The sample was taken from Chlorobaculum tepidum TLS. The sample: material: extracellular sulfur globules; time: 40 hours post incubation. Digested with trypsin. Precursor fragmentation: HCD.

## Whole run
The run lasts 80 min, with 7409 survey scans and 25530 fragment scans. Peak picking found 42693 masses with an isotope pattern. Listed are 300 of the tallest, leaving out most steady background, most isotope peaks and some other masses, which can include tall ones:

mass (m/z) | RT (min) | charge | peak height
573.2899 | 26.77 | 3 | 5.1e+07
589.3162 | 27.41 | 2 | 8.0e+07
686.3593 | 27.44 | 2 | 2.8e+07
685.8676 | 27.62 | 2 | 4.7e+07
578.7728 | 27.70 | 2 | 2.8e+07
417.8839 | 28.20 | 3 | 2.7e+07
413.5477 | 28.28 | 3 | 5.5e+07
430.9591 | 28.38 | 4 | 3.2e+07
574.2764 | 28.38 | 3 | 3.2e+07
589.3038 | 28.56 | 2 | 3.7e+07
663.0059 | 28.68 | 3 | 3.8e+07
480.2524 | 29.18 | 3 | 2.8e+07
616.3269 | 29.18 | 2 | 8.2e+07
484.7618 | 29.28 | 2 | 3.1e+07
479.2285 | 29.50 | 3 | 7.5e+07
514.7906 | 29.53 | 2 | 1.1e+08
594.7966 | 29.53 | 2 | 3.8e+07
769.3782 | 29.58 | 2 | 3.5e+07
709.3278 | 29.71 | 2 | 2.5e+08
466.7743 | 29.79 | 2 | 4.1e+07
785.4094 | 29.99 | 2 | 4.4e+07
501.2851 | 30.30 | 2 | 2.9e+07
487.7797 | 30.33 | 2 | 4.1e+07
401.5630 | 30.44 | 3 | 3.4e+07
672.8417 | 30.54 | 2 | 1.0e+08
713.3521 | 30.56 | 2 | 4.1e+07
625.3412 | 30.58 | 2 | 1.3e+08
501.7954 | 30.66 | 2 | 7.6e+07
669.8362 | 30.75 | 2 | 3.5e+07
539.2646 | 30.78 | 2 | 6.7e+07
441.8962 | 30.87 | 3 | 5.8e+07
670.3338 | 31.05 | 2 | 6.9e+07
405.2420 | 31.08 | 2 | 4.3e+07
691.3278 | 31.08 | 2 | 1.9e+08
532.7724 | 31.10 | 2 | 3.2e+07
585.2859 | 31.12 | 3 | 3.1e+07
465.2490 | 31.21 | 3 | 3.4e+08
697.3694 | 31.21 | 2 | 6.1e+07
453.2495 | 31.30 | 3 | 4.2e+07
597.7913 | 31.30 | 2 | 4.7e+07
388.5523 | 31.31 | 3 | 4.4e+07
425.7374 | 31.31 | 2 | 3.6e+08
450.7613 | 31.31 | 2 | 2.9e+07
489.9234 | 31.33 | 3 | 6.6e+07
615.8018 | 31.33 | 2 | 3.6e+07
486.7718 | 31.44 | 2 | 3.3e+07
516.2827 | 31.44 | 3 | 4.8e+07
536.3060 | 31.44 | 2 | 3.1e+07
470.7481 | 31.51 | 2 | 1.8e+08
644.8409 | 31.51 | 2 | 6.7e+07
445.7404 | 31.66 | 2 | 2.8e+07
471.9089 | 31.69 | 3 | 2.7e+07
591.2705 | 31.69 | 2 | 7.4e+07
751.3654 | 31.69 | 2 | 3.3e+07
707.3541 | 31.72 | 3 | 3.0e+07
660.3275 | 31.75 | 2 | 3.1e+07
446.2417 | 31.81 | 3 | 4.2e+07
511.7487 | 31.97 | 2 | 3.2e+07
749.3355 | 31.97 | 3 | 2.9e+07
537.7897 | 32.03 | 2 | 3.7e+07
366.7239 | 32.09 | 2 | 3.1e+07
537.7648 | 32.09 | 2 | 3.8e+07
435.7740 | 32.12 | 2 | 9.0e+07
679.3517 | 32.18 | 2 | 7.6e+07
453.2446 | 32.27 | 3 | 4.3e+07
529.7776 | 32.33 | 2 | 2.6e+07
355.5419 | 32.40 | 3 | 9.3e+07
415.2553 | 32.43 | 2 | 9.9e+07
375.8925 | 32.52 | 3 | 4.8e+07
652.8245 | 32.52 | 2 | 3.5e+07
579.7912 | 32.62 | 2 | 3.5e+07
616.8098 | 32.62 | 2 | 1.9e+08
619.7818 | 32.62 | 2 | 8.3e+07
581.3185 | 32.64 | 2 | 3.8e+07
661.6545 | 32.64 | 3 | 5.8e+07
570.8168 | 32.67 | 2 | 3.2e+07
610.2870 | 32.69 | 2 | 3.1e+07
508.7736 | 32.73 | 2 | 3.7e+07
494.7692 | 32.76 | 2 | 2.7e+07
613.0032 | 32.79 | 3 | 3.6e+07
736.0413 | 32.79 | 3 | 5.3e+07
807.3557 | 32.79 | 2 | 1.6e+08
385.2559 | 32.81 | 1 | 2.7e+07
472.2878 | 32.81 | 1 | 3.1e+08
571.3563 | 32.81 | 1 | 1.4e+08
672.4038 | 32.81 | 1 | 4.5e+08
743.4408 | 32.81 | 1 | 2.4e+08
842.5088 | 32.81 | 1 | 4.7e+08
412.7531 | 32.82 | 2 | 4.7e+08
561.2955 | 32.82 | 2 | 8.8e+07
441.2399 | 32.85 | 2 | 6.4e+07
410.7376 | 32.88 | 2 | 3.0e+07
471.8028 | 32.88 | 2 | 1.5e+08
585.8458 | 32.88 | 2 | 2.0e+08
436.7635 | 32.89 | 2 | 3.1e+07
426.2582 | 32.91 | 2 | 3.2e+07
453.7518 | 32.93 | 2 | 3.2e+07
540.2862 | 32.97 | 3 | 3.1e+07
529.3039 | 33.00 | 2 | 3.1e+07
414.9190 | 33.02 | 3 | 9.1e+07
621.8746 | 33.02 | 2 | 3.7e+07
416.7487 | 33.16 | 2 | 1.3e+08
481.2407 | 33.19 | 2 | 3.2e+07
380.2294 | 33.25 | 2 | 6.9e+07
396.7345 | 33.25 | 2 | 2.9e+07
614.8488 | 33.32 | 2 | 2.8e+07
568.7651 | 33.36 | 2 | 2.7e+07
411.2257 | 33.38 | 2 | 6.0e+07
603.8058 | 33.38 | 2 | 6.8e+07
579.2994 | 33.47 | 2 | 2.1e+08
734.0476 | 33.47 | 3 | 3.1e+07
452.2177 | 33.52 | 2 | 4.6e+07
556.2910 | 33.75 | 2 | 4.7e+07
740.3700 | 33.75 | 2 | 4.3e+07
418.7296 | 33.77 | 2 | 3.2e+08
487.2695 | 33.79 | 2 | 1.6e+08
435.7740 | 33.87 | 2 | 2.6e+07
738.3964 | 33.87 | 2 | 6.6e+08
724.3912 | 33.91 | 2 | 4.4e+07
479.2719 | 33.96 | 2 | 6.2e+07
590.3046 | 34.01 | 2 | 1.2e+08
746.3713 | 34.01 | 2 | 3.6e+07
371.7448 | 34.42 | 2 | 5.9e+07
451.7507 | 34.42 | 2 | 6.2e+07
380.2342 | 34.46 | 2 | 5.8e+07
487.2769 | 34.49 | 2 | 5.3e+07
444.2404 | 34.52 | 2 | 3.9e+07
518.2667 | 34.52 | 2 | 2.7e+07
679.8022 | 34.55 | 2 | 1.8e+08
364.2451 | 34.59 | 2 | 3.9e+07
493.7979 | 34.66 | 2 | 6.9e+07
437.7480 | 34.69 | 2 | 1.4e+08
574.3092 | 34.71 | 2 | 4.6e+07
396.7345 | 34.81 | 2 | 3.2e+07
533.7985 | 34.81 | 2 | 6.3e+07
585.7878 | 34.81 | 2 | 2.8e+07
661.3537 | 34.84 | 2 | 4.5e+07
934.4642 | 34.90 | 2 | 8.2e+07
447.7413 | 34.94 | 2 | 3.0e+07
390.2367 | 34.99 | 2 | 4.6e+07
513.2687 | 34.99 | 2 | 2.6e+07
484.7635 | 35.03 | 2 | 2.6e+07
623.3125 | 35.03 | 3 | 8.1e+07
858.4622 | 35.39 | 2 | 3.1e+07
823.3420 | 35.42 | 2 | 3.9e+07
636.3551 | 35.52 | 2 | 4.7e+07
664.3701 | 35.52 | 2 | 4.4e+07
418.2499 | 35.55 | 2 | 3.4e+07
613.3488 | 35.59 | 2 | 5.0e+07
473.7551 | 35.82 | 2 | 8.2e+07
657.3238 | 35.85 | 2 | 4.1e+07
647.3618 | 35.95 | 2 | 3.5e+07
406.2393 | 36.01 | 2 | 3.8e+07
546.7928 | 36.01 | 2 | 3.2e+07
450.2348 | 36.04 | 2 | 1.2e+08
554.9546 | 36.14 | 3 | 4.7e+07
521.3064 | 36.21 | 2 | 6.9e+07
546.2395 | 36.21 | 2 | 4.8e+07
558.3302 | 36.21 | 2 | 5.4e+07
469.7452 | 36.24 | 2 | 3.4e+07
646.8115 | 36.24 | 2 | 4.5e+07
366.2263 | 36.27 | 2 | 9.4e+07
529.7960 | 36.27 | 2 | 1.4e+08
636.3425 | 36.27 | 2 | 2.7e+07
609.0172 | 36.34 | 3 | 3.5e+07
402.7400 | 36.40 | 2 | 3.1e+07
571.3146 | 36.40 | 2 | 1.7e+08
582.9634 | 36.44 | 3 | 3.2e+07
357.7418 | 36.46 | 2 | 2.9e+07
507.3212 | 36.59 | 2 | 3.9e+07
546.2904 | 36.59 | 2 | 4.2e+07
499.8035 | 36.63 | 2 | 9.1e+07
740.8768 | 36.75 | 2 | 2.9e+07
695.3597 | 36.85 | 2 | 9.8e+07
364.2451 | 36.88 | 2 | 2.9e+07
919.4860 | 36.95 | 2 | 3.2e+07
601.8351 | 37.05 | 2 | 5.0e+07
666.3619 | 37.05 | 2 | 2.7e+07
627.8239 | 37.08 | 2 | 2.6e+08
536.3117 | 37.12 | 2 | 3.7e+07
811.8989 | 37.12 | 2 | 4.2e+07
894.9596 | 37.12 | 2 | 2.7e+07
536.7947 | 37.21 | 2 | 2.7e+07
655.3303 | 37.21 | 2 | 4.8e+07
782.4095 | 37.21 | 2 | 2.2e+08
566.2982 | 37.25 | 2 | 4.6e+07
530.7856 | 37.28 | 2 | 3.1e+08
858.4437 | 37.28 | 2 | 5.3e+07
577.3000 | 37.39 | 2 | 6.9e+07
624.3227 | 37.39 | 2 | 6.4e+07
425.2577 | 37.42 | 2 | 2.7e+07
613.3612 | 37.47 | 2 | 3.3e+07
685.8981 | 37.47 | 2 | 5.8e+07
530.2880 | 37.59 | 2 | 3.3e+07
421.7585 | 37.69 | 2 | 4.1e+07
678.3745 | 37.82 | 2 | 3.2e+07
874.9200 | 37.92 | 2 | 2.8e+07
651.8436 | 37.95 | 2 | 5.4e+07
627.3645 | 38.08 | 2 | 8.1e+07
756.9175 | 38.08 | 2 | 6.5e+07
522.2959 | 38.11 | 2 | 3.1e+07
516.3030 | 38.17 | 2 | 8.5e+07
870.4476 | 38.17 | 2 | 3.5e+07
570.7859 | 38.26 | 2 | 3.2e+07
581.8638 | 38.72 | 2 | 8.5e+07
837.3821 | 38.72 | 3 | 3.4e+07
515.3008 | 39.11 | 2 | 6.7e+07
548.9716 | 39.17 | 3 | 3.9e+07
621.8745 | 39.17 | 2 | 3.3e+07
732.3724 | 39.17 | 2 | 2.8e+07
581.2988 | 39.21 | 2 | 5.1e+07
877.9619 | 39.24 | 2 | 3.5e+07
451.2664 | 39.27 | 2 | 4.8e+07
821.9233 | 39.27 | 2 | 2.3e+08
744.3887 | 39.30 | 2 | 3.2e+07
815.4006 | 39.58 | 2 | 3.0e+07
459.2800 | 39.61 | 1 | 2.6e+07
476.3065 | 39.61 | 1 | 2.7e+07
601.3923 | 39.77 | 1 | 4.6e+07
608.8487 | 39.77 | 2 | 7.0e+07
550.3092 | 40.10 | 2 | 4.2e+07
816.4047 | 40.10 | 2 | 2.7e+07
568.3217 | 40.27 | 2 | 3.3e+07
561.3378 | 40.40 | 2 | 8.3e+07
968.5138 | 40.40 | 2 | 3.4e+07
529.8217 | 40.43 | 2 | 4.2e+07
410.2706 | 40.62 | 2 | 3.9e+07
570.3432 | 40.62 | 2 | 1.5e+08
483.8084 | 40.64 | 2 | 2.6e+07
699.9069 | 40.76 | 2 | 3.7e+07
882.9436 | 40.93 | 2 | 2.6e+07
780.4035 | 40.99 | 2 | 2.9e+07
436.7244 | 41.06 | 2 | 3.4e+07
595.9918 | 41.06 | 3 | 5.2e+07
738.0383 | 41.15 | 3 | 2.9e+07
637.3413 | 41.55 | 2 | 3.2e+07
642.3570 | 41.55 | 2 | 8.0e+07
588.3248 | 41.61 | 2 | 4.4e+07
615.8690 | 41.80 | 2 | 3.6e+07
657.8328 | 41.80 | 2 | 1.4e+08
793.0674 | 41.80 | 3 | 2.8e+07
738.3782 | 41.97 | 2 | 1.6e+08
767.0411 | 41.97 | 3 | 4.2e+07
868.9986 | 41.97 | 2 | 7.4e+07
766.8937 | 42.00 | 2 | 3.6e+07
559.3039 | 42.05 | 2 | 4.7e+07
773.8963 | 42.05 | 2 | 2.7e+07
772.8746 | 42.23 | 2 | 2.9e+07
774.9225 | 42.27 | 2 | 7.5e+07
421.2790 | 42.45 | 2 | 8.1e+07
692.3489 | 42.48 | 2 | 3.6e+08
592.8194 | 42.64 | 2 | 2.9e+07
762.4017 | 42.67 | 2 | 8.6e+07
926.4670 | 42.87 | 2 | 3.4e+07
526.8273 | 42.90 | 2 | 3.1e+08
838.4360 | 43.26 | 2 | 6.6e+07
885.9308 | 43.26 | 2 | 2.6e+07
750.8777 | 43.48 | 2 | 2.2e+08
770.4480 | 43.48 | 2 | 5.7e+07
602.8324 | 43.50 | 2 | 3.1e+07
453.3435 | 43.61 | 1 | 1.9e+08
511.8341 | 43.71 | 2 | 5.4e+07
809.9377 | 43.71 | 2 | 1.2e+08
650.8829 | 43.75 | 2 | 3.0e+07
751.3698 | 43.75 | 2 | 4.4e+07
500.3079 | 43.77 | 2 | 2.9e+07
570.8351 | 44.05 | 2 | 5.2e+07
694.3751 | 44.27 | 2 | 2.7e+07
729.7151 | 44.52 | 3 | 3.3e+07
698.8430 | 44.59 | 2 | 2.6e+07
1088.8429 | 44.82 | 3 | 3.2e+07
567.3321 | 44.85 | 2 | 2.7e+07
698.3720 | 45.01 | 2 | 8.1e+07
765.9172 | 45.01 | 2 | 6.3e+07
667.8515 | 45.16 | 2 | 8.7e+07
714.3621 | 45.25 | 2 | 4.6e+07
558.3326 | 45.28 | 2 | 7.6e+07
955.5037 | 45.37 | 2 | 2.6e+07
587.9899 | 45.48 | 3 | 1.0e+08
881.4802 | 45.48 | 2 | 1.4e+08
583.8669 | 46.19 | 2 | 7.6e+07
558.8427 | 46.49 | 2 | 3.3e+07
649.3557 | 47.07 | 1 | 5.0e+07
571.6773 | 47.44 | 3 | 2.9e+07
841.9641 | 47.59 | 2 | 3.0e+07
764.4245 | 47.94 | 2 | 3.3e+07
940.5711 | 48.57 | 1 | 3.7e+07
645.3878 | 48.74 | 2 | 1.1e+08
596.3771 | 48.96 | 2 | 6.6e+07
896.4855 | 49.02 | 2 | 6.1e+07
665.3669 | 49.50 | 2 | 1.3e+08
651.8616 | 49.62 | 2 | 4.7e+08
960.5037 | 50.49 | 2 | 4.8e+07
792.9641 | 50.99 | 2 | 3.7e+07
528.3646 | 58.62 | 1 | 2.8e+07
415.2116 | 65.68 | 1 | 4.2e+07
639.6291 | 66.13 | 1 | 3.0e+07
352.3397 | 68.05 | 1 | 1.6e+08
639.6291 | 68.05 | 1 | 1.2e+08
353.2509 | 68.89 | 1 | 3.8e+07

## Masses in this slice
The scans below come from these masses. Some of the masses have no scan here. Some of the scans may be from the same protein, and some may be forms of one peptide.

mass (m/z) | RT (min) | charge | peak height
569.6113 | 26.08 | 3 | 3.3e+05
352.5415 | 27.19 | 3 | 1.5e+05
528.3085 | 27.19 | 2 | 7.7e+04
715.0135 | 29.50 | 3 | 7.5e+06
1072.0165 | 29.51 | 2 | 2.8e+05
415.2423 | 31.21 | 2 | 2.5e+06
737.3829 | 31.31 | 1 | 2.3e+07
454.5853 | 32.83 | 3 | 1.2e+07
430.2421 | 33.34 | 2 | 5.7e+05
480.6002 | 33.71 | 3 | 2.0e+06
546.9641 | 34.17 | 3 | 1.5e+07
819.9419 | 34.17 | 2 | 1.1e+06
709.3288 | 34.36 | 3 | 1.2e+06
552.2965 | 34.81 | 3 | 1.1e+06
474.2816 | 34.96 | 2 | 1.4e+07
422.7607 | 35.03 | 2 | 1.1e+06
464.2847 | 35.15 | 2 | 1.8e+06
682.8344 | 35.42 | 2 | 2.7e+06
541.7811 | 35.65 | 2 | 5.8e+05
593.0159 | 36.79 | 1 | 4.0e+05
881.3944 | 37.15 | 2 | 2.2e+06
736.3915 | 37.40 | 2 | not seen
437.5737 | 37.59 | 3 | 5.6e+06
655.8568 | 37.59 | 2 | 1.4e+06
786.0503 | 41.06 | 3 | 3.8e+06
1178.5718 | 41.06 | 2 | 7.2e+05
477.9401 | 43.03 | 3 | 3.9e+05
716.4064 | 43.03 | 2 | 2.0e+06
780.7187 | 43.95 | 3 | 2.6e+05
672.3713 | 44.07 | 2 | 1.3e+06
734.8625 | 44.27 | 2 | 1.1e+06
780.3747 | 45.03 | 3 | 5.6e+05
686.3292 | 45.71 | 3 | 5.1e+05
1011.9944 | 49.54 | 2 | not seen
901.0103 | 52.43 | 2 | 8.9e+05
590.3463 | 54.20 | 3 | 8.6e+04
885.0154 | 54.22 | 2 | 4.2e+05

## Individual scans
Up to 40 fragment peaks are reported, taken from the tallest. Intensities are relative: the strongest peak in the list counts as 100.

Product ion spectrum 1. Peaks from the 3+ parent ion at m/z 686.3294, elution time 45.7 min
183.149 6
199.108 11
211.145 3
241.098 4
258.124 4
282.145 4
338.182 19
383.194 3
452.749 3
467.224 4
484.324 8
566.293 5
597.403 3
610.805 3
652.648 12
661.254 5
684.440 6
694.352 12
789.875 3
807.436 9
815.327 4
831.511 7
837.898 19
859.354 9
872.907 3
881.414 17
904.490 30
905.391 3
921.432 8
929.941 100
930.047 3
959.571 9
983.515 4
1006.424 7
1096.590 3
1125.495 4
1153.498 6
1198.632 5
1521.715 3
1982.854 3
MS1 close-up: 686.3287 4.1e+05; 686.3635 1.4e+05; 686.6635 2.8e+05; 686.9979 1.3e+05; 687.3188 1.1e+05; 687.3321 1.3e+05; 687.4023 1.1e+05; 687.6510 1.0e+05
Peak assignments:
338.182 → y2 +YR
467.224 → y3 +E
566.293 → y4 +V
694.352 → y5 +Q
807.436 → y6 +L
904.490 → y7 +P
452.749 → y7^2
1198.632 → y9 +FF
837.898 → y13^2
881.414 → y14^2 +S
929.941 → y15^2 +P
652.648 → y16^3 +P
199.108 → b2 +TP
383.194 → b4 +PS
859.354 → b8
1006.424 → b9 +F
1153.498 → b10 +F
872.907 → y14-NH3^2
921.432 → y15-NH3^2
1125.495 → a10
183.149 → int. PL-CO
211.145 → int. PL
282.145 → int. PPS
661.254 → int. PSPNQD(+21.98)
Assignment: TPPSPNQDFFPLQVEYR + a sodium ion in place of a proton (+21.982 Da) (site open)
How sure: good

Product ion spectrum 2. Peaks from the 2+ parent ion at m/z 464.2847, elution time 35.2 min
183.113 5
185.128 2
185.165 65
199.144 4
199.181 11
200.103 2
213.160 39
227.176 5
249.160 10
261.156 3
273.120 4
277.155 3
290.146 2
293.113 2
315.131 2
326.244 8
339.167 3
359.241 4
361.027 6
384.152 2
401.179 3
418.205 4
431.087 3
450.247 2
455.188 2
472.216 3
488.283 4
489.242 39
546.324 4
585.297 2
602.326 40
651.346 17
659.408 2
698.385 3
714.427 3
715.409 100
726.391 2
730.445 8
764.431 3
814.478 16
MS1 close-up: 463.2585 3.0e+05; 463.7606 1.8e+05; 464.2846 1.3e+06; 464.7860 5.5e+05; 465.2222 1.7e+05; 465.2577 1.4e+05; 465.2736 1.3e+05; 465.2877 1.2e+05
Peak assignments:
290.146 → y2 +DR
418.205 → y3 +Q
489.242 → y4 +A
602.326 → y5 +I
715.409 → y6 +L
814.478 → y7 +V
213.160 → b2 +IV
326.244 → b3 +L
273.120 → y2-NH3
401.179 → y3-NH3
472.216 → y4-NH3
585.297 → y5-NH3
698.385 → y6-NH3
185.165 → a2
185.128 → int. IA
199.181 → int. LI-CO
200.103 → int. AQ
227.176 → int. LI
315.131 → int. AQD
Assignment: IVLIAQDR
How sure: firm

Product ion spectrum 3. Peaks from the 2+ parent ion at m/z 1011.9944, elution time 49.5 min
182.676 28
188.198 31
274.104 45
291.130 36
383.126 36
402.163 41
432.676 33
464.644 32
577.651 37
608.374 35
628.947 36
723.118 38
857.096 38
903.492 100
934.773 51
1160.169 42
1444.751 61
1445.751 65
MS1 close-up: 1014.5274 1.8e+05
Peak assignments:
903.492 → y8
274.104 → b3 +SGE
402.163 → b4 +Q
1444.751 → y13-CH4SO
1445.751 → y13-CH4SO+i
Assignment: SGEQLPFDVM(+15.99)PFLNDAVK
How sure: tentative

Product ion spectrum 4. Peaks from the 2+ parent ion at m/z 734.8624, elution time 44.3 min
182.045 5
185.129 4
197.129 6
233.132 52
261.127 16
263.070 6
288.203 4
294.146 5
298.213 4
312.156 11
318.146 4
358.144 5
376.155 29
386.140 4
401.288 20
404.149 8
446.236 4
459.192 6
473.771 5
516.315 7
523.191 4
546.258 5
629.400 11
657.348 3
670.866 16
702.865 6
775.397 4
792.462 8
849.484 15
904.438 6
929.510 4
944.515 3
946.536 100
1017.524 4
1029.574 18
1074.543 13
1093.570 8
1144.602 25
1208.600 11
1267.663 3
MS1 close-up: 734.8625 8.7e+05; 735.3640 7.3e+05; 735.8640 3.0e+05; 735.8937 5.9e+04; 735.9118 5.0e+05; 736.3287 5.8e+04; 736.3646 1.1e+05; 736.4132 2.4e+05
Peak assignments:
288.203 → y2 +LR
401.288 → y3 +L
516.315 → y4 +D
629.400 → y5 +I
792.462 → y6 +Y
849.484 → y7 +G
946.536 → y8 +P
473.771 → y8^2
1093.570 → y9 +M(+15.99)
1208.600 → y10 +D
261.127 → b2 +M(+15.99)I
376.155 → b3 +D
523.191 → b4 +M(+15.99)
929.510 → y8-NH3
1029.574 → y9-CH4SO
1144.602 → y10-CH4SO
197.129 → b2-CH4SO
312.156 → b3-CH4SO
358.144 → b3-H2O
459.192 → b4-CH4SO
233.132 → a2
702.865 → p-CH4SO^2
263.070 → int. DM(+15.99)
318.146 → int. PGY
546.258 → int. PGYID
Assignment: M(+15.99)IDM(+15.99)PGYIDLLR
How sure: firm

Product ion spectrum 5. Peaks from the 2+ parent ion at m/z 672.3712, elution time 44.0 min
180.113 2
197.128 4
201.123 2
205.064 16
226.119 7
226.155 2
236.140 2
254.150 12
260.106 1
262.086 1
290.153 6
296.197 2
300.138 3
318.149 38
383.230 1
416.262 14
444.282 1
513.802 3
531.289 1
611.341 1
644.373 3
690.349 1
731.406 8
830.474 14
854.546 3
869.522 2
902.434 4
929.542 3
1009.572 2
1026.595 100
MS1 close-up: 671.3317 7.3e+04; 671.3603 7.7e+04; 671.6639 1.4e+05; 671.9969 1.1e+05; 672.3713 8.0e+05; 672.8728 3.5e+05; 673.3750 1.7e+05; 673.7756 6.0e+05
Peak assignments:
416.262 → y4
531.289 → y5 +D
644.373 → y6 +L
731.406 → y7 +S
830.474 → y8 +V
929.542 → y9 +V
1026.595 → y10 +P
513.802 → y10^2
205.064 → b2 +M(+15.99)G
318.149 → b3 +I
1009.572 → y10-NH3
254.150 → b3-CH4SO
300.138 → b3-H2O
290.153 → a3
197.128 → int. PV
201.123 → int. SL
296.197 → int. PVV
383.230 → int. PVVS
611.341 → int. PVVSLD
Assignment: M(+15.99)GIPVVSLDAGLR
How sure: firm

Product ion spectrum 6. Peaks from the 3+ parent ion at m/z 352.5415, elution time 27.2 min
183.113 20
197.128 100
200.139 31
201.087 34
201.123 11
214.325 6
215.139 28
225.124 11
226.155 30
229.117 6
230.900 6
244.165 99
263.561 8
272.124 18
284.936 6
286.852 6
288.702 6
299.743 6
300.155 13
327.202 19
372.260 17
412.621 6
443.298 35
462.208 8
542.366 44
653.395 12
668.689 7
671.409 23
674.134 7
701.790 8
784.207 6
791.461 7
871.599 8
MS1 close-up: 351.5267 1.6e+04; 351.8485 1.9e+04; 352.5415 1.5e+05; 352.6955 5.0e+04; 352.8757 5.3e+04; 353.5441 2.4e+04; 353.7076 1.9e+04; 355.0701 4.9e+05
Peak assignments:
244.165 → y2 +PK
372.260 → y3 +K
443.298 → y4 +A
542.366 → y5 +V
671.409 → y6 +E
226.155 → y2-H2O
653.395 → y6-H2O
327.202 → y6-H2O^2
225.124 → b2-H2O
215.139 → a2
200.139 → int. AK
201.087 → int. AE
201.123 → int. EV-CO
229.117 → int. EV
272.124 → int. AAE
300.155 → int. AEV
Assignment: ELAAEVAKPK
How sure: firm

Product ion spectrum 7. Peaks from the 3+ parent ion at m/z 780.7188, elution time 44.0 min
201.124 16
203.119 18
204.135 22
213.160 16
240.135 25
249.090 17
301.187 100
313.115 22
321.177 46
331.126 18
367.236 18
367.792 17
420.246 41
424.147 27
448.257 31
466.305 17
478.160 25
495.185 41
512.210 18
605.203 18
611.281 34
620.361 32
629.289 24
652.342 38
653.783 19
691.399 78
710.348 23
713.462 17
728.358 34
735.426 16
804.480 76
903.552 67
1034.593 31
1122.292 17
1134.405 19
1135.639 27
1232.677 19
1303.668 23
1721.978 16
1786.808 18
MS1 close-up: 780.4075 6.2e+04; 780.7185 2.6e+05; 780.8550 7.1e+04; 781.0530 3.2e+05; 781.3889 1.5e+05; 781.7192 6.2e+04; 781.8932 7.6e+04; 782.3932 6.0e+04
Peak assignments:
321.177 → y3 +SSK
420.246 → y4 +V
620.361 → y6 +TV
691.399 → y7 +A
804.480 → y8 +L
903.552 → y9 +V
1034.593 → y10 +M
1135.639 → y11 +T
629.289 → b7
728.358 → b8 +V
512.210 → b6-H2O
611.281 → b7-H2O
710.348 → b8-H2O
201.124 → int. VT
213.160 → int. VL
249.090 → int. TM(+15.99)
313.115 → int. NDT-H2O
331.126 → int. NDT
478.160 → int. TM(+15.99)ND
Assignment: QADGSAVVTM(+15.99)NDTMVLATVVSSK
How sure: good

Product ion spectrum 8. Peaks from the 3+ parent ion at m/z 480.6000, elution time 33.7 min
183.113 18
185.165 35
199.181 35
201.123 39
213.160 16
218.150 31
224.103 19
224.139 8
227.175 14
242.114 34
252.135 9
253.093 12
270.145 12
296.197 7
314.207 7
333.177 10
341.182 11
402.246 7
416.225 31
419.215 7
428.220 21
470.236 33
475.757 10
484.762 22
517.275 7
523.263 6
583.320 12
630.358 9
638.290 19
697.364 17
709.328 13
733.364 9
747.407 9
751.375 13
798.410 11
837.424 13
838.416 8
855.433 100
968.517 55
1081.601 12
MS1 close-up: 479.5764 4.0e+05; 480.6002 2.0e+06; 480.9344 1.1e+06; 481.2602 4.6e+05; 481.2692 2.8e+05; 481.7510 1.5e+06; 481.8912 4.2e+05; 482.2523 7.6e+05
Peak assignments:
218.150 → y2 +AK
333.177 → y3 +D
470.236 → y4 +H
583.320 → y5 +L
697.364 → y6 +N
798.410 → y7 +T
855.433 → y8 +G
428.220 → y8^2
968.517 → y9 +L
484.762 → y9^2
1081.601 → y10 +I
201.123 → y2-NH3
837.424 → y8-H2O
419.215 → y8-H2O^2
475.757 → y9-H2O^2
242.114 → b3-H2O
341.182 → b4-H2O
185.165 → int. VI-CO
199.181 → int. IL-CO
213.160 → int. VI
227.175 → int. IL
253.093 → int. HD
296.197 → int. TVI-H2O
314.207 → int. TVI
Assignment: ASTVILGTNLHDAK
How sure: firm

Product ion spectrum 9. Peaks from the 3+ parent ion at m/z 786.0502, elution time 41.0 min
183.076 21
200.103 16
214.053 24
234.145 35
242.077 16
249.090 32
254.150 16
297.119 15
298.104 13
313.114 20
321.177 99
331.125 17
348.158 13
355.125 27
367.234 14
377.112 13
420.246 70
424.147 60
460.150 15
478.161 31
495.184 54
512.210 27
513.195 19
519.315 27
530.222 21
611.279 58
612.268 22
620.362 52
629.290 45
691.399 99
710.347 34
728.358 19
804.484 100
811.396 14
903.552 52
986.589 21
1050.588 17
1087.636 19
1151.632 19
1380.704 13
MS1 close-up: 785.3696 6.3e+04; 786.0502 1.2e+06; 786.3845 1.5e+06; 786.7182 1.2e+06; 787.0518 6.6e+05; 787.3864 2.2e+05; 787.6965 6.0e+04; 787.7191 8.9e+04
Relative to scan 7, this peptide measures about 15.99 Da heavier. Shared peaks include scan 7's b7, b8, y3, y4, y6, y7, y8 and y9. Moved by the same mass: that scan's y10 to 1050.588, y11 to 1151.632.
Peak assignments:
234.145 → y2 +SK
321.177 → y3 +S
420.246 → y4 +V
519.315 → y5 +V
620.362 → y6 +T
691.399 → y7 +A
804.484 → y8 +L
903.552 → y9 +V
1050.588 → y10 +M(+15.99)
1151.632 → y11 +T
1380.704 → y13 +ND
200.103 → b2 +QA
530.222 → b6
629.290 → b7 +V
728.358 → b8 +V
986.589 → y10-CH4SO
1087.636 → y11-CH4SO
183.076 → b2-NH3
297.119 → b3-H2O
298.104 → b3-NH3
355.125 → b4-NH3
512.210 → b6-H2O
513.195 → b6-NH3
611.279 → b7-H2O
612.268 → b7-NH3
710.347 → b8-H2O
811.396 → b9-H2O
249.090 → int. TM(+15.99)
313.114 → int. NDT-H2O
331.125 → int. NDT
348.158 → int. VTM(+15.99)
377.112 → int. M(+15.99)ND
478.161 → int. TM(+15.99)ND
Assignment: QADGSAVVTM(+15.99)NDTM(+15.99)VLATVVSSK
How sure: firm

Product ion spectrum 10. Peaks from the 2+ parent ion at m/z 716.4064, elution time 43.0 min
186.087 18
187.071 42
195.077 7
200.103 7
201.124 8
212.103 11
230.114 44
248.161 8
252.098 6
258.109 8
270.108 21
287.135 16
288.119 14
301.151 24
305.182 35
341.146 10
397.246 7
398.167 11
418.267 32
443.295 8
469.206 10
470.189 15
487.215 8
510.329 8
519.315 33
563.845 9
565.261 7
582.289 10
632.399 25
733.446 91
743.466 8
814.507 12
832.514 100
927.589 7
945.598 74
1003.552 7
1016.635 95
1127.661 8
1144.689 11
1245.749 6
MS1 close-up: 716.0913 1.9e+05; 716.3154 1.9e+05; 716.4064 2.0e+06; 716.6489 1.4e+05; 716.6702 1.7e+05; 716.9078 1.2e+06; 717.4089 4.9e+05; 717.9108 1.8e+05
Peak assignments:
248.161 → y2 +TK
305.182 → y3 +G
418.267 → y4 +L
519.315 → y5 +T
632.399 → y6 +L
733.446 → y7 +T
832.514 → y8 +V
945.598 → y9 +L
1016.635 → y10 +A
1144.689 → y11 +Q
1245.749 → y12 +T
187.071 → b2 +GE
288.119 → b3 +T
487.215 → b5 +QA
814.507 → y8-H2O
927.589 → y9-H2O
1127.661 → y11-NH3
563.845 → y11-H2O^2
270.108 → b3-H2O
398.167 → b4-H2O
469.206 → b5-H2O
470.189 → b5-NH3
582.289 → b6-H2O
200.103 → int. QA
201.124 → int. VT
212.103 → int. TQ-H2O
230.114 → int. TQ
301.151 → int. TQA
Assignment: GETQALVTLTLGTK
How sure: firm

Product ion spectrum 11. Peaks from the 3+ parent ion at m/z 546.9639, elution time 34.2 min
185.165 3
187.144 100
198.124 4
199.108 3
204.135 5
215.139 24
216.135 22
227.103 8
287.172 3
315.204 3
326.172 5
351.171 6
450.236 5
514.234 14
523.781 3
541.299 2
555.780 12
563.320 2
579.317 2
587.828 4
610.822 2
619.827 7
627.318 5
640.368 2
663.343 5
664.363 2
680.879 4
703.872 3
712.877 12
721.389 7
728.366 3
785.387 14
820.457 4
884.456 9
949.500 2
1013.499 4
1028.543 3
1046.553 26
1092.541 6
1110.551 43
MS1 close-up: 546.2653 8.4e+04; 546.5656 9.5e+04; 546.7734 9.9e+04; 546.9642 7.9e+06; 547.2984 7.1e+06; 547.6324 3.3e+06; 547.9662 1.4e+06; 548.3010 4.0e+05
Peak assignments:
204.135 → y2 +GK
351.171 → y3 +M(+15.99)
514.234 → y4 +Y
627.318 → y5 +I
728.366 → y6 +T
785.387 → y7 +G
884.456 → y8 +V
1013.499 → y9 +E
1110.551 → y10 +P
555.780 → y10^2
619.827 → y11^2 +K
663.343 → y12^2 +S
712.877 → y13^2 +V
215.139 → b2 +TL
287.172 → y3-CH4SO
450.236 → y4-CH4SO
563.320 → y5-CH4SO
664.363 → y6-CH4SO
721.389 → y7-CH4SO
820.457 → y8-CH4SO
949.500 → y9-CH4SO
1046.553 → y10-CH4SO
1092.541 → y10-H2O
523.781 → y10-CH4SO^2
587.828 → y11-CH4SO^2
610.822 → y11-H2O^2
680.879 → y13-CH4SO^2
703.872 → y13-H2O^2
187.144 → a2
198.124 → int. SK-H2O
199.108 → int. PE-CO
216.135 → int. SK
227.103 → int. PE
315.204 → int. VSK
326.172 → int. PEV
Assignment: TLVSKPEVGTIYM(+15.99)GK
How sure: firm

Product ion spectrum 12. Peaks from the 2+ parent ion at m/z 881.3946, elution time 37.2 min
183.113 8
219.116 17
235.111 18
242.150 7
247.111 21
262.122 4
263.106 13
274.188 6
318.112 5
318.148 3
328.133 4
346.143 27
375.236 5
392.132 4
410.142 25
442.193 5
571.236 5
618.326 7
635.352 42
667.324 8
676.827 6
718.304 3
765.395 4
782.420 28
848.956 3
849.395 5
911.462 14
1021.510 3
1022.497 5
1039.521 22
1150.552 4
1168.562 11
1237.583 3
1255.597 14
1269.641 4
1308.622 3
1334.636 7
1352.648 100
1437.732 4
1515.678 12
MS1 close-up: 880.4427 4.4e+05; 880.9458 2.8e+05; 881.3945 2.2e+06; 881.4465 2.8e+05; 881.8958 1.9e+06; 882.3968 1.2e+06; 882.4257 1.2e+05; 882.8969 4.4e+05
Peak assignments:
274.188 → y2 +VR
375.236 → y3 +T
635.352 → y5 +PY
782.420 → y6 +F
911.462 → y7 +E
1039.521 → y8 +Q
1168.562 → y9 +E
1255.597 → y10 +S
1352.648 → y11 +P
676.827 → y11^2
1515.678 → y12 +M(+31.99)
247.111 → b2 +M(+15.99)V
410.142 → b3 +M(+31.99)
618.326 → y5-NH3
765.395 → y6-NH3
1021.510 → y8-H2O
1022.497 → y8-NH3
1150.552 → y9-H2O
1237.583 → y10-H2O
1334.636 → y11-H2O
183.113 → b2-CH4SO
346.143 → b3-CH4SO
392.132 → b3-H2O
219.116 → a2
849.395 → p-CH4SO^2
235.111 → int. VM(+31.99)-CO
263.106 → int. VM(+31.99)
442.193 → int. PSEQ
571.236 → int. PSEQE
718.304 → int. PSEQEF
Assignment: M(+15.99)VM(+31.99)PSEQEFPYTVR
How sure: good

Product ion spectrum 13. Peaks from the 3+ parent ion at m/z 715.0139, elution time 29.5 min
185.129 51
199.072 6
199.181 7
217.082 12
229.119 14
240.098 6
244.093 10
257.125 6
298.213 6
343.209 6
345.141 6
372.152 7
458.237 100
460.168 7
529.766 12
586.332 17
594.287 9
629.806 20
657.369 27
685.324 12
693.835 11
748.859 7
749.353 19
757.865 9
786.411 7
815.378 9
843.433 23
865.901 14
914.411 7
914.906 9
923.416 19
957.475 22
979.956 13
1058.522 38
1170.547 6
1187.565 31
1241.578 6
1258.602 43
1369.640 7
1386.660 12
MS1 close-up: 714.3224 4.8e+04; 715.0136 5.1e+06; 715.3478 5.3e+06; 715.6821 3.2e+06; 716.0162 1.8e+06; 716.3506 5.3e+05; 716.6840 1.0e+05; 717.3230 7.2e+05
Peak assignments:
458.237 → y4
586.332 → y5 +K
657.369 → y6 +A
786.411 → y7 +E
843.433 → y8 +G
957.475 → y9 +N
1058.522 → y10 +T
529.766 → y10^2
1187.565 → y11 +E
594.287 → y11^2
1258.602 → y12 +A
629.806 → y12^2
1386.660 → y13 +Q
693.835 → y13^2
757.865 → y14^2 +Q
815.378 → y15^2 +D
865.901 → y16^2 +T
923.416 → y17^2 +D
979.956 → y18^2 +L
185.129 → b2 +AL
298.213 → b3 +L
1170.547 → y11-NH3
1241.578 → y12-NH3
1369.640 → y13-NH3
685.324 → y13-NH3^2
748.859 → y14-H2O^2
749.353 → y14-NH3^2
914.411 → y17-H2O^2
914.906 → y17-NH3^2
199.072 → int. DT-H2O
217.082 → int. DT
229.119 → int. LD
244.093 → int. DQ
257.125 → int. QQ
345.141 → int. TDQ
372.152 → int. DQQ
460.168 → int. DTDQ
Assignment: ALLDTDQQAETNGEAKPARD
How sure: firm

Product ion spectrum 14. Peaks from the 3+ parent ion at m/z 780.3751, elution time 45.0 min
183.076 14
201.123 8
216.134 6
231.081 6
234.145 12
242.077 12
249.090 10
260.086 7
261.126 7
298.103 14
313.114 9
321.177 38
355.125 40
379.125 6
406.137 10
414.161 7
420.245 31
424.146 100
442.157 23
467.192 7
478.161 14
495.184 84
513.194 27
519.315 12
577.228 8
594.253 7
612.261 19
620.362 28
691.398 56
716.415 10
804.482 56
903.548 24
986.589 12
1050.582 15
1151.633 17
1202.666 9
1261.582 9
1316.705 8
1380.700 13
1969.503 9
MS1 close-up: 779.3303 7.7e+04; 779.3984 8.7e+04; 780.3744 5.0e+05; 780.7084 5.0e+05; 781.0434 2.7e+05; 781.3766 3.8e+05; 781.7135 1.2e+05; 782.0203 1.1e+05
Against scan 7, this peptide measures about 1.03 Da lighter. The peaks in common include that scan's y3, y4, y6, y7, y8 and y9.
Peak assignments:
234.145 → y2 +SK
321.177 → y3 +S
420.245 → y4 +V
519.315 → y5 +V
620.362 → y6 +T
691.398 → y7 +A
804.482 → y8 +L
903.548 → y9 +V
1050.582 → y10 +M(+15.99)
1151.633 → y11 +T
1380.700 → y13 +ND
183.076 → b2 +(-17.03)-QA
298.103 → b3 +D
355.125 → b4 +G
442.157 → b5 +S
513.194 → b6 +A
612.261 → b7 +V
216.134 → y2-H2O
986.589 → y10-CH4SO
1202.666 → y12-CH4SO
1316.705 → y13-CH4SO
424.146 → b5-H2O
495.184 → b6-H2O
594.253 → b7-H2O
414.161 → a5
201.123 → int. VT
231.081 → int. TM(+15.99)-H2O
242.077 → int. DGS-H2O
249.090 → int. TM(+15.99)
260.086 → int. DGS
478.161 → int. TM(+15.99)ND
Assignment: (-17.03)-QADGSAVVTM(+15.99)NDTM(+15.99)VLATVVSSK
How sure: firm

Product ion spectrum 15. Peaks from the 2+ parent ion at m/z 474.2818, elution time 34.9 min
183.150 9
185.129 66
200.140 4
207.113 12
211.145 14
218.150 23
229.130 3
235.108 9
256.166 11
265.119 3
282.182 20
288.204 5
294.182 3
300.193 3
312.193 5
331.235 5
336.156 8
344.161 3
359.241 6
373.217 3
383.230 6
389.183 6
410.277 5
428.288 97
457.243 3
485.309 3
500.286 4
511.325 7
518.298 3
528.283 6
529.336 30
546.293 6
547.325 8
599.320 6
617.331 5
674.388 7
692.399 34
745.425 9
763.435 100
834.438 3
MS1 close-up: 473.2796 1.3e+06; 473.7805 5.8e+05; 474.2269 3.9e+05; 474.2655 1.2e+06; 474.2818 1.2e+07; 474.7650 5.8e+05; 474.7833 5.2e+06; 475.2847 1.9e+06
Peak assignments:
218.150 → y2 +AK
331.235 → y3 +L
428.288 → y4 +P
529.336 → y5 +T
692.399 → y6 +Y
763.435 → y7 +A
185.129 → b2 +AL
256.166 → b3 +A
617.331 → b6 +YTP
200.140 → y2-H2O
410.277 → y4-H2O
511.325 → y5-H2O
674.388 → y6-H2O
745.425 → y7-H2O
373.217 → y7-H2O^2
599.320 → b6-H2O
183.150 → int. PL-CO
207.113 → int. AY-CO
211.145 → int. PL
235.108 → int. AY
265.119 → int. YT
282.182 → int. PLA
294.182 → int. TPL-H2O
312.193 → int. TPL
336.156 → int. AYT
383.230 → int. TPLA
Assignment: ALAYTPLAK
How sure: firm

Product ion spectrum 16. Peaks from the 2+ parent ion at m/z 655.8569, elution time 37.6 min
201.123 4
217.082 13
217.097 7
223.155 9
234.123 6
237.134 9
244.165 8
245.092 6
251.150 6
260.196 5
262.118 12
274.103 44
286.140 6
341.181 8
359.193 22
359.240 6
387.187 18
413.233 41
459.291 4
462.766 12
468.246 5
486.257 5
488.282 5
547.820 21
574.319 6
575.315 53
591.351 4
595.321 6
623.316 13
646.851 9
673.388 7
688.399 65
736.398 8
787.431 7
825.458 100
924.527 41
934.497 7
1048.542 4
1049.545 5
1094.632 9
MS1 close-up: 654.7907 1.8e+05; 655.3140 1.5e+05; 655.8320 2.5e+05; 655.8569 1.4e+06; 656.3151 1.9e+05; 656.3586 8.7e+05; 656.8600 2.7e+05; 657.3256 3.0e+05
Peak assignments:
359.240 → y3 +IAR
488.282 → y4 +E
575.315 → y5 +S
688.399 → y6 +I
825.458 → y7 +H
413.233 → y7^2
924.527 → y8 +V
462.766 → y8^2
1094.632 → y10 +GL
547.820 → y10^2
217.082 → b2 +TD
274.103 → b3 +G
387.187 → b4 +L
486.257 → b5 +V
623.316 → b6 +H
736.398 → b7 +I
468.246 → b5-H2O
359.193 → a4
595.321 → a6
646.851 → p-H2O^2
201.123 → int. IS
223.155 → int. HI-CO
237.134 → int. VH
251.150 → int. HI
286.140 → int. DGL
Assignment: TDGLVHISEIAR
How sure: firm
Probably mixed in: FNNFNVDAQLK [z=2] - y2 260.196, b2 262.118, y4 459.291, y5 574.319, y6 673.388, y7 787.431, y8 934.497, y9 1048.542

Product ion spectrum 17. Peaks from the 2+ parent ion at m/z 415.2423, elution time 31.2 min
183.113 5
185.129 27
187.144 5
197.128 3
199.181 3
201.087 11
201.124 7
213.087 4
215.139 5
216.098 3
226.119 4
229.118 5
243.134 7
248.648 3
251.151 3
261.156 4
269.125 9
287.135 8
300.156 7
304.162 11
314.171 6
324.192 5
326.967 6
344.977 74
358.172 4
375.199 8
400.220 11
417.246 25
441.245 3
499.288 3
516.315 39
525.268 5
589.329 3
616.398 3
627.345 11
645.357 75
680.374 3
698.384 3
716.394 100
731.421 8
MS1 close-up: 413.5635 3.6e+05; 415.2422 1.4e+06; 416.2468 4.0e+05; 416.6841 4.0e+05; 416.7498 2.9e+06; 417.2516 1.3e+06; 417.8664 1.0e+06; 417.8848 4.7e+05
Peak assignments:
304.162 → y2 +ER
417.246 → y3 +L
516.315 → y4 +V
645.357 → y5 +E
716.394 → y6 +A
185.129 → b2 +IA
314.171 → b3 +E
287.135 → y2-NH3
400.220 → y3-NH3
499.288 → y4-NH3
627.345 → y5-H2O
698.384 → y6-H2O
201.087 → int. AE
201.124 → int. EV-CO
215.139 → int. LE-CO
229.118 → int. EV
243.134 → int. LE
300.156 → int. AEV
Assignment: IAEVLER
How sure: firm

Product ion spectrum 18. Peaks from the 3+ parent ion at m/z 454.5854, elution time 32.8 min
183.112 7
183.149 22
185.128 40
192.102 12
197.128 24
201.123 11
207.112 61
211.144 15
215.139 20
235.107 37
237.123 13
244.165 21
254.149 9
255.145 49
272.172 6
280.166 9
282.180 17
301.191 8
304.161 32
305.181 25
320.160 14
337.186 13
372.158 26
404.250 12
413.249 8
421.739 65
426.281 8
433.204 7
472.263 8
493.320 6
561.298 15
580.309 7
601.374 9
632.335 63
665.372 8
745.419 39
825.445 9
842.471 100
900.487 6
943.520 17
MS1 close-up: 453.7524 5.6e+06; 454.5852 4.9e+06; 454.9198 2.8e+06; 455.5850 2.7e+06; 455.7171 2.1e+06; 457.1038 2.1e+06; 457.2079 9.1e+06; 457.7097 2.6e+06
Against scan 15, the neutral mass is about 414.19 Da heavier. Recurring here: scan 15's b2. Moved by the same mass: that scan's y2 to 632.335 (y5 here), y3 to 745.419 (y6 here), y4 to 842.471 (y7 here), y5 to 943.520 (y8 here).
Peak assignments:
304.161 → y2 +ER
433.204 → y3 +E
561.298 → y4 +K
632.335 → y5 +A
745.419 → y6 +L
842.471 → y7 +P
421.739 → y7^2
943.520 → y8 +T
472.263 → y8^2
185.128 → b2 +AL
825.445 → y7-NH3
580.309 → y10-H2O^2
183.149 → int. PL-CO
207.112 → int. AY-CO
211.144 → int. PL
235.107 → int. AY
282.180 → int. PLA
Assignment: ALAYTPLAKEER
How sure: firm

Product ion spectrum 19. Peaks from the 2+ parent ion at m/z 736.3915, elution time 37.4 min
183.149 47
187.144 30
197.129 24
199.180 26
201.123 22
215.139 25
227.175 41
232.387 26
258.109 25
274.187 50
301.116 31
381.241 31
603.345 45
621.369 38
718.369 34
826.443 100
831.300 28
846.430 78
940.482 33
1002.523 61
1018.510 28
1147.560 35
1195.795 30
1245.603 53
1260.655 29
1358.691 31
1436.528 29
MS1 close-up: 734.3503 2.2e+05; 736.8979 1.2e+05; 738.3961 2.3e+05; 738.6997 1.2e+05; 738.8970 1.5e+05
Peak assignments:
274.187 → y2 +VR
603.345 → y5 +SLE
718.369 → y6 +D
846.430 → y7 +Q
1002.523 → y9 +GV
1245.603 → y11 +DQ
1358.691 → y12 +L
227.175 → b2 +IL
199.180 → a2
201.123 → int. SL
301.116 → int. DQG
Assignment: ILDQGVQDSLEVR
How sure: firm

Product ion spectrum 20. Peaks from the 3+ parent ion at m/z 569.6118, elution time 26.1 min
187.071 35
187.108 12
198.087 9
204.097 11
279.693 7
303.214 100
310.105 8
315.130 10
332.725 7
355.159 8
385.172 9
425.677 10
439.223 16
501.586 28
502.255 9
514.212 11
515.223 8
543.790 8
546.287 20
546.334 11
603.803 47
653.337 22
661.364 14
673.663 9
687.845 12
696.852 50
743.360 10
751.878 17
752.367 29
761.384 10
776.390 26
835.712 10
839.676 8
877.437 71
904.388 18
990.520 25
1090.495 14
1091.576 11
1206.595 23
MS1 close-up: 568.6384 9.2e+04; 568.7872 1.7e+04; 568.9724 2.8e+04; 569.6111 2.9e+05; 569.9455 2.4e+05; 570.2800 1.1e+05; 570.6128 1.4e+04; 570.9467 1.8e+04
Peak assignments:
303.214 → y2 +KR
546.334 → y4 +KD
661.364 → y5 +D
776.390 → y6 +D
877.437 → y7 +T
439.223 → y7^2
990.520 → y8 +L
1091.576 → y9 +T
546.287 → y9^2
1206.595 → y10 +D
603.803 → y10^2
653.337 → y11^2 +V
696.852 → y12^2 +S
187.071 → b2 +DA
315.130 → b3 +Q
687.845 → y12-H2O^2
751.878 → y13-H2O^2
752.367 → y13-NH3^2
187.108 → int. SV
Assignment: DAQSVDTLTDDKDKR
How sure: firm

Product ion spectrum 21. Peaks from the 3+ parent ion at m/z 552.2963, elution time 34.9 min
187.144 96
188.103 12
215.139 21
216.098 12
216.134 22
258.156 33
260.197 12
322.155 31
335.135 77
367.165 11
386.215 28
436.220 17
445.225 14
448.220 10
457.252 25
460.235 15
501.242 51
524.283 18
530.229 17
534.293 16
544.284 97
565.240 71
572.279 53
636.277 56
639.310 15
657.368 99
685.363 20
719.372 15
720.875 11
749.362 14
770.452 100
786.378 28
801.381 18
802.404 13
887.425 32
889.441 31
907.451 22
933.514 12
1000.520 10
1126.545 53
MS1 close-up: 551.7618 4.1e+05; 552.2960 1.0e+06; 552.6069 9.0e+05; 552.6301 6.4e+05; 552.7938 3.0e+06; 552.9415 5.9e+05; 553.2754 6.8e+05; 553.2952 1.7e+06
Peak assignments:
367.165 → y3 +M(+31.99)GK
530.229 → y4 +Y
801.381 → y7 +GTI
1126.545 → y10 +PEV
720.875 → y13^2 +VSK
215.139 → b2 +TL
187.144 → a2
Assignment: TLVSKPEVGTIYM(+31.99)GK
How sure: tentative

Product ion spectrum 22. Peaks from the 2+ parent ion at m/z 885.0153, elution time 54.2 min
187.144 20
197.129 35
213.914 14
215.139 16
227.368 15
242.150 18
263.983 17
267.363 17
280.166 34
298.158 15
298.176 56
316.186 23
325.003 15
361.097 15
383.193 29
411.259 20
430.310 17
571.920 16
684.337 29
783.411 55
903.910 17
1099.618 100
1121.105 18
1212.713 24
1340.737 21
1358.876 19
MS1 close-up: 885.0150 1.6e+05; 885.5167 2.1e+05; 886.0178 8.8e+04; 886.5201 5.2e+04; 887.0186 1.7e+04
Peak assignments:
1099.618 → y11
215.139 → b2 +LT
316.186 → b3 +T
197.129 → b2-H2O
298.176 → b3-H2O
411.259 → b4-H2O
187.144 → a2
242.150 → int. IQ
383.193 → int. PVDA
Assignment: LTTIQIPVDAIGMVIGK
How sure: good

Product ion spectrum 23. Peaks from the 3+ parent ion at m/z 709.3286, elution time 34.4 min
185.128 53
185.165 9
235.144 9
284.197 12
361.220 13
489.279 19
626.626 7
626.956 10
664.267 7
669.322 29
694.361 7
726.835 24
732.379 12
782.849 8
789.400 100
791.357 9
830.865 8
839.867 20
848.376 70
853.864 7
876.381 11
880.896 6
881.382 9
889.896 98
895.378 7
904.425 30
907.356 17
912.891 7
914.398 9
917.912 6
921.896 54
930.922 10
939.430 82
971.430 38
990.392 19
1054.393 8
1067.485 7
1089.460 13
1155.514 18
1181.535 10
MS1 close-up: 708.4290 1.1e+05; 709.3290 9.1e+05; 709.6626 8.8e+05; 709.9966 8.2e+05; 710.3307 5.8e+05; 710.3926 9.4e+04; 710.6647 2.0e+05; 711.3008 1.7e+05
Peak assignments: -
Assignment: not identified

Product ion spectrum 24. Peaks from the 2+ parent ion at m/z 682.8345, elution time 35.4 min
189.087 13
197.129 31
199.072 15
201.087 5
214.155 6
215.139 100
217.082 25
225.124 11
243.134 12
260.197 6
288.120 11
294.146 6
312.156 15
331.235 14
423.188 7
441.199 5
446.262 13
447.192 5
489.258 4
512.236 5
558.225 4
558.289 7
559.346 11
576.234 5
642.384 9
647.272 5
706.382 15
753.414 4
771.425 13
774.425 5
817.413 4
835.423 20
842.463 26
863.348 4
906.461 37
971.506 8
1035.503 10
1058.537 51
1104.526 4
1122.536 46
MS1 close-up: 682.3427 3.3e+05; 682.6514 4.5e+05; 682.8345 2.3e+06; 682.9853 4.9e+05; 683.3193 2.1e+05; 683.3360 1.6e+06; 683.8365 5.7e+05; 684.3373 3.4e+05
Peak assignments:
260.197 → y2 +IK
331.235 → y3 +A
446.262 → y4 +D
559.346 → y5 +L
706.382 → y6 +M(+15.99)
835.423 → y7 +E
906.461 → y8 +A
1035.503 → y9 +E
1122.536 → y10 +S
243.134 → b2 +EI
642.384 → y6-CH4SO
771.425 → y7-CH4SO
817.413 → y7-H2O
842.463 → y8-CH4SO
971.506 → y9-CH4SO
1058.537 → y10-CH4SO
1104.526 → y10-H2O
225.124 → b2-H2O
312.156 → b3-H2O
441.199 → b4-H2O
512.236 → b5-H2O
215.139 → a2
189.087 → int. SE-CO
199.072 → int. SE-H2O
201.087 → int. EA
217.082 → int. SE
288.120 → int. SEA
447.192 → int. M(+15.99)LDA
Assignment: EISEAEM(+15.99)LDAIK
How sure: firm

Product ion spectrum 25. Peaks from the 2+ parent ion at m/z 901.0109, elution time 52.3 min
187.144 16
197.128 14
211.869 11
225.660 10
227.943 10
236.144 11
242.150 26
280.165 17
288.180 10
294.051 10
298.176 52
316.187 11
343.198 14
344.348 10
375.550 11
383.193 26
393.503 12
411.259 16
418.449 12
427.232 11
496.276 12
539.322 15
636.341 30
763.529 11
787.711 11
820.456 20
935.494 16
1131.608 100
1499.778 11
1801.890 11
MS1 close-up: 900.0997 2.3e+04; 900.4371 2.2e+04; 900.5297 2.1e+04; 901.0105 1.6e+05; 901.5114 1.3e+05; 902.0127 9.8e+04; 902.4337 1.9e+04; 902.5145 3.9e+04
Peak assignments:
636.341 → y6
820.456 → y8 +AI
935.494 → y9 +D
1131.608 → y11 +PV
316.187 → b3 +LTT
197.128 → b2-H2O
298.176 → b3-H2O
411.259 → b4-H2O
539.322 → b5-H2O
187.144 → a2
242.150 → int. IQ
343.198 → int. TIQ
383.193 → int. PVDA
496.276 → int. PVDAI
Assignment: LTTIQIPVDAIGM(+31.99)VIGK
How sure: speculative

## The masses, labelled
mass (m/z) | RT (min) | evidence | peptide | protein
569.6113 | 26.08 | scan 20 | DAQSVDTLTDDKDKR | pnp
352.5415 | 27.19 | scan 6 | ELAAEVAKPK | pnp
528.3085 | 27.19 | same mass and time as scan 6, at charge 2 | ELAAEVAKPK | pnp
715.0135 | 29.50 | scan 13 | ALLDTDQQAETNGEAKPARD | pnp
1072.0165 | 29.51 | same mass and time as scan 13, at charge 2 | ALLDTDQQAETNGEAKPARD | pnp
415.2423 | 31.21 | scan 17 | IAEVLER | UDP-N-acetylglucosamine 2-epimerase, putative (Q8KAR1)
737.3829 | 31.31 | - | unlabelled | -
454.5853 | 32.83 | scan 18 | ALAYTPLAKEER | pnp
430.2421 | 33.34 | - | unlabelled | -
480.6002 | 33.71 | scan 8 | ASTVILGTNLHDAK | Molybdenum-pterin-binding protein (Q8KBM1)
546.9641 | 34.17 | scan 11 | TLVSKPEVGTIYM(+15.99)GK | pnp
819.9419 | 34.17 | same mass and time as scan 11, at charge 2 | TLVSKPEVGTIYM(+15.99)GK | pnp
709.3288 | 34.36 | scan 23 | unlabelled | -
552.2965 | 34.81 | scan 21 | TLVSKPEVGTIYM(+31.99)GK (only a guess) | pnp, if the peptide is right
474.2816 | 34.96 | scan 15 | ALAYTPLAK | pnp
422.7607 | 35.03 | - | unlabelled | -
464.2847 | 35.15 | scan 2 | IVLIAQDR | UDP-N-acetylglucosamine 2-epimerase, putative (Q8KAR1)
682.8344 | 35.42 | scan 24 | EISEAEM(+15.99)LDAIK | pnp
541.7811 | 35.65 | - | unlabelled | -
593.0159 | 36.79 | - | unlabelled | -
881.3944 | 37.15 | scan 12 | M(+15.99)VM(+31.99)PSEQEFPYTVR | pnp
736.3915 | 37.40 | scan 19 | ILDQGVQDSLEVR | histidine kinase (Q8KCL9)
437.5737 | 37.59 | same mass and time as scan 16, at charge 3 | TDGLVHISEIAR | pnp
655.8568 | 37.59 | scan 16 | TDGLVHISEIAR | pnp
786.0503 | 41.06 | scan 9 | QADGSAVVTM(+15.99)NDTM(+15.99)VLATVVSSK | pnp
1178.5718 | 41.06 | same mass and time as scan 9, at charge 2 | QADGSAVVTM(+15.99)NDTM(+15.99)VLATVVSSK | pnp
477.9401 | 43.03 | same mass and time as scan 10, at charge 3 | GETQALVTLTLGTK | pnp
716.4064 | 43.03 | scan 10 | GETQALVTLTLGTK | pnp
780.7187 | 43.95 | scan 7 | QADGSAVVTM(+15.99)NDTMVLATVVSSK | pnp
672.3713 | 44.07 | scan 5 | M(+15.99)GIPVVSLDAGLR | UDP-N-acetylglucosamine 2-epimerase, putative (Q8KAR1)
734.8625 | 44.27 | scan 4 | M(+15.99)IDM(+15.99)PGYIDLLR | UDP-N-acetylglucosamine 2-epimerase, putative (Q8KAR1)
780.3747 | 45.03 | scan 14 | (-17.03)-QADGSAVVTM(+15.99)NDTM(+15.99)VLATVVSSK | pnp
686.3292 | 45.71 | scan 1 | TPPSPNQDFFPLQVEYR with a sodium ion in place of a proton (+21.982 Da) (unlocalised) | pnp
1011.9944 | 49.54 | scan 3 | SGEQLPFDVM(+15.99)PFLNDAVK (uncertain) | histidine kinase (Q8KCL9), if the peptide is right
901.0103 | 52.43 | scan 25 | LTTIQIPVDAIGM(+31.99)VIGK (only a guess) | pnp, if the peptide is right
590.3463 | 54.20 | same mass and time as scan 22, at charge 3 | LTTIQIPVDAIGMVIGK | pnp
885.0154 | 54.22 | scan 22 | LTTIQIPVDAIGMVIGK | pnp

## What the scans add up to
- Scans 1, 6, 7, 9, 10, 11, 12, 13, 14, 15, 16, 18, 20, 22 and 24: 13 peptides of Polyribonucleotide nucleotidyltransferase (pnp, Q8KBY3). These scans cover residues 25-64, 195-206, 221-230, 256-267, 363-376, 378-392, 430-443, 572-588, 631-645, 663-674 and 714-733 of its 733 residues. Scans 21 and 25 may belong here too.
- Scans 2, 4, 5 and 17: 4 peptides of UDP-N-acetylglucosamine 2-epimerase, putative (CT2095, Q8KAR1). These scans cover residues 7-14, 114-126, 252-263 and 347-353 of its 355 residues.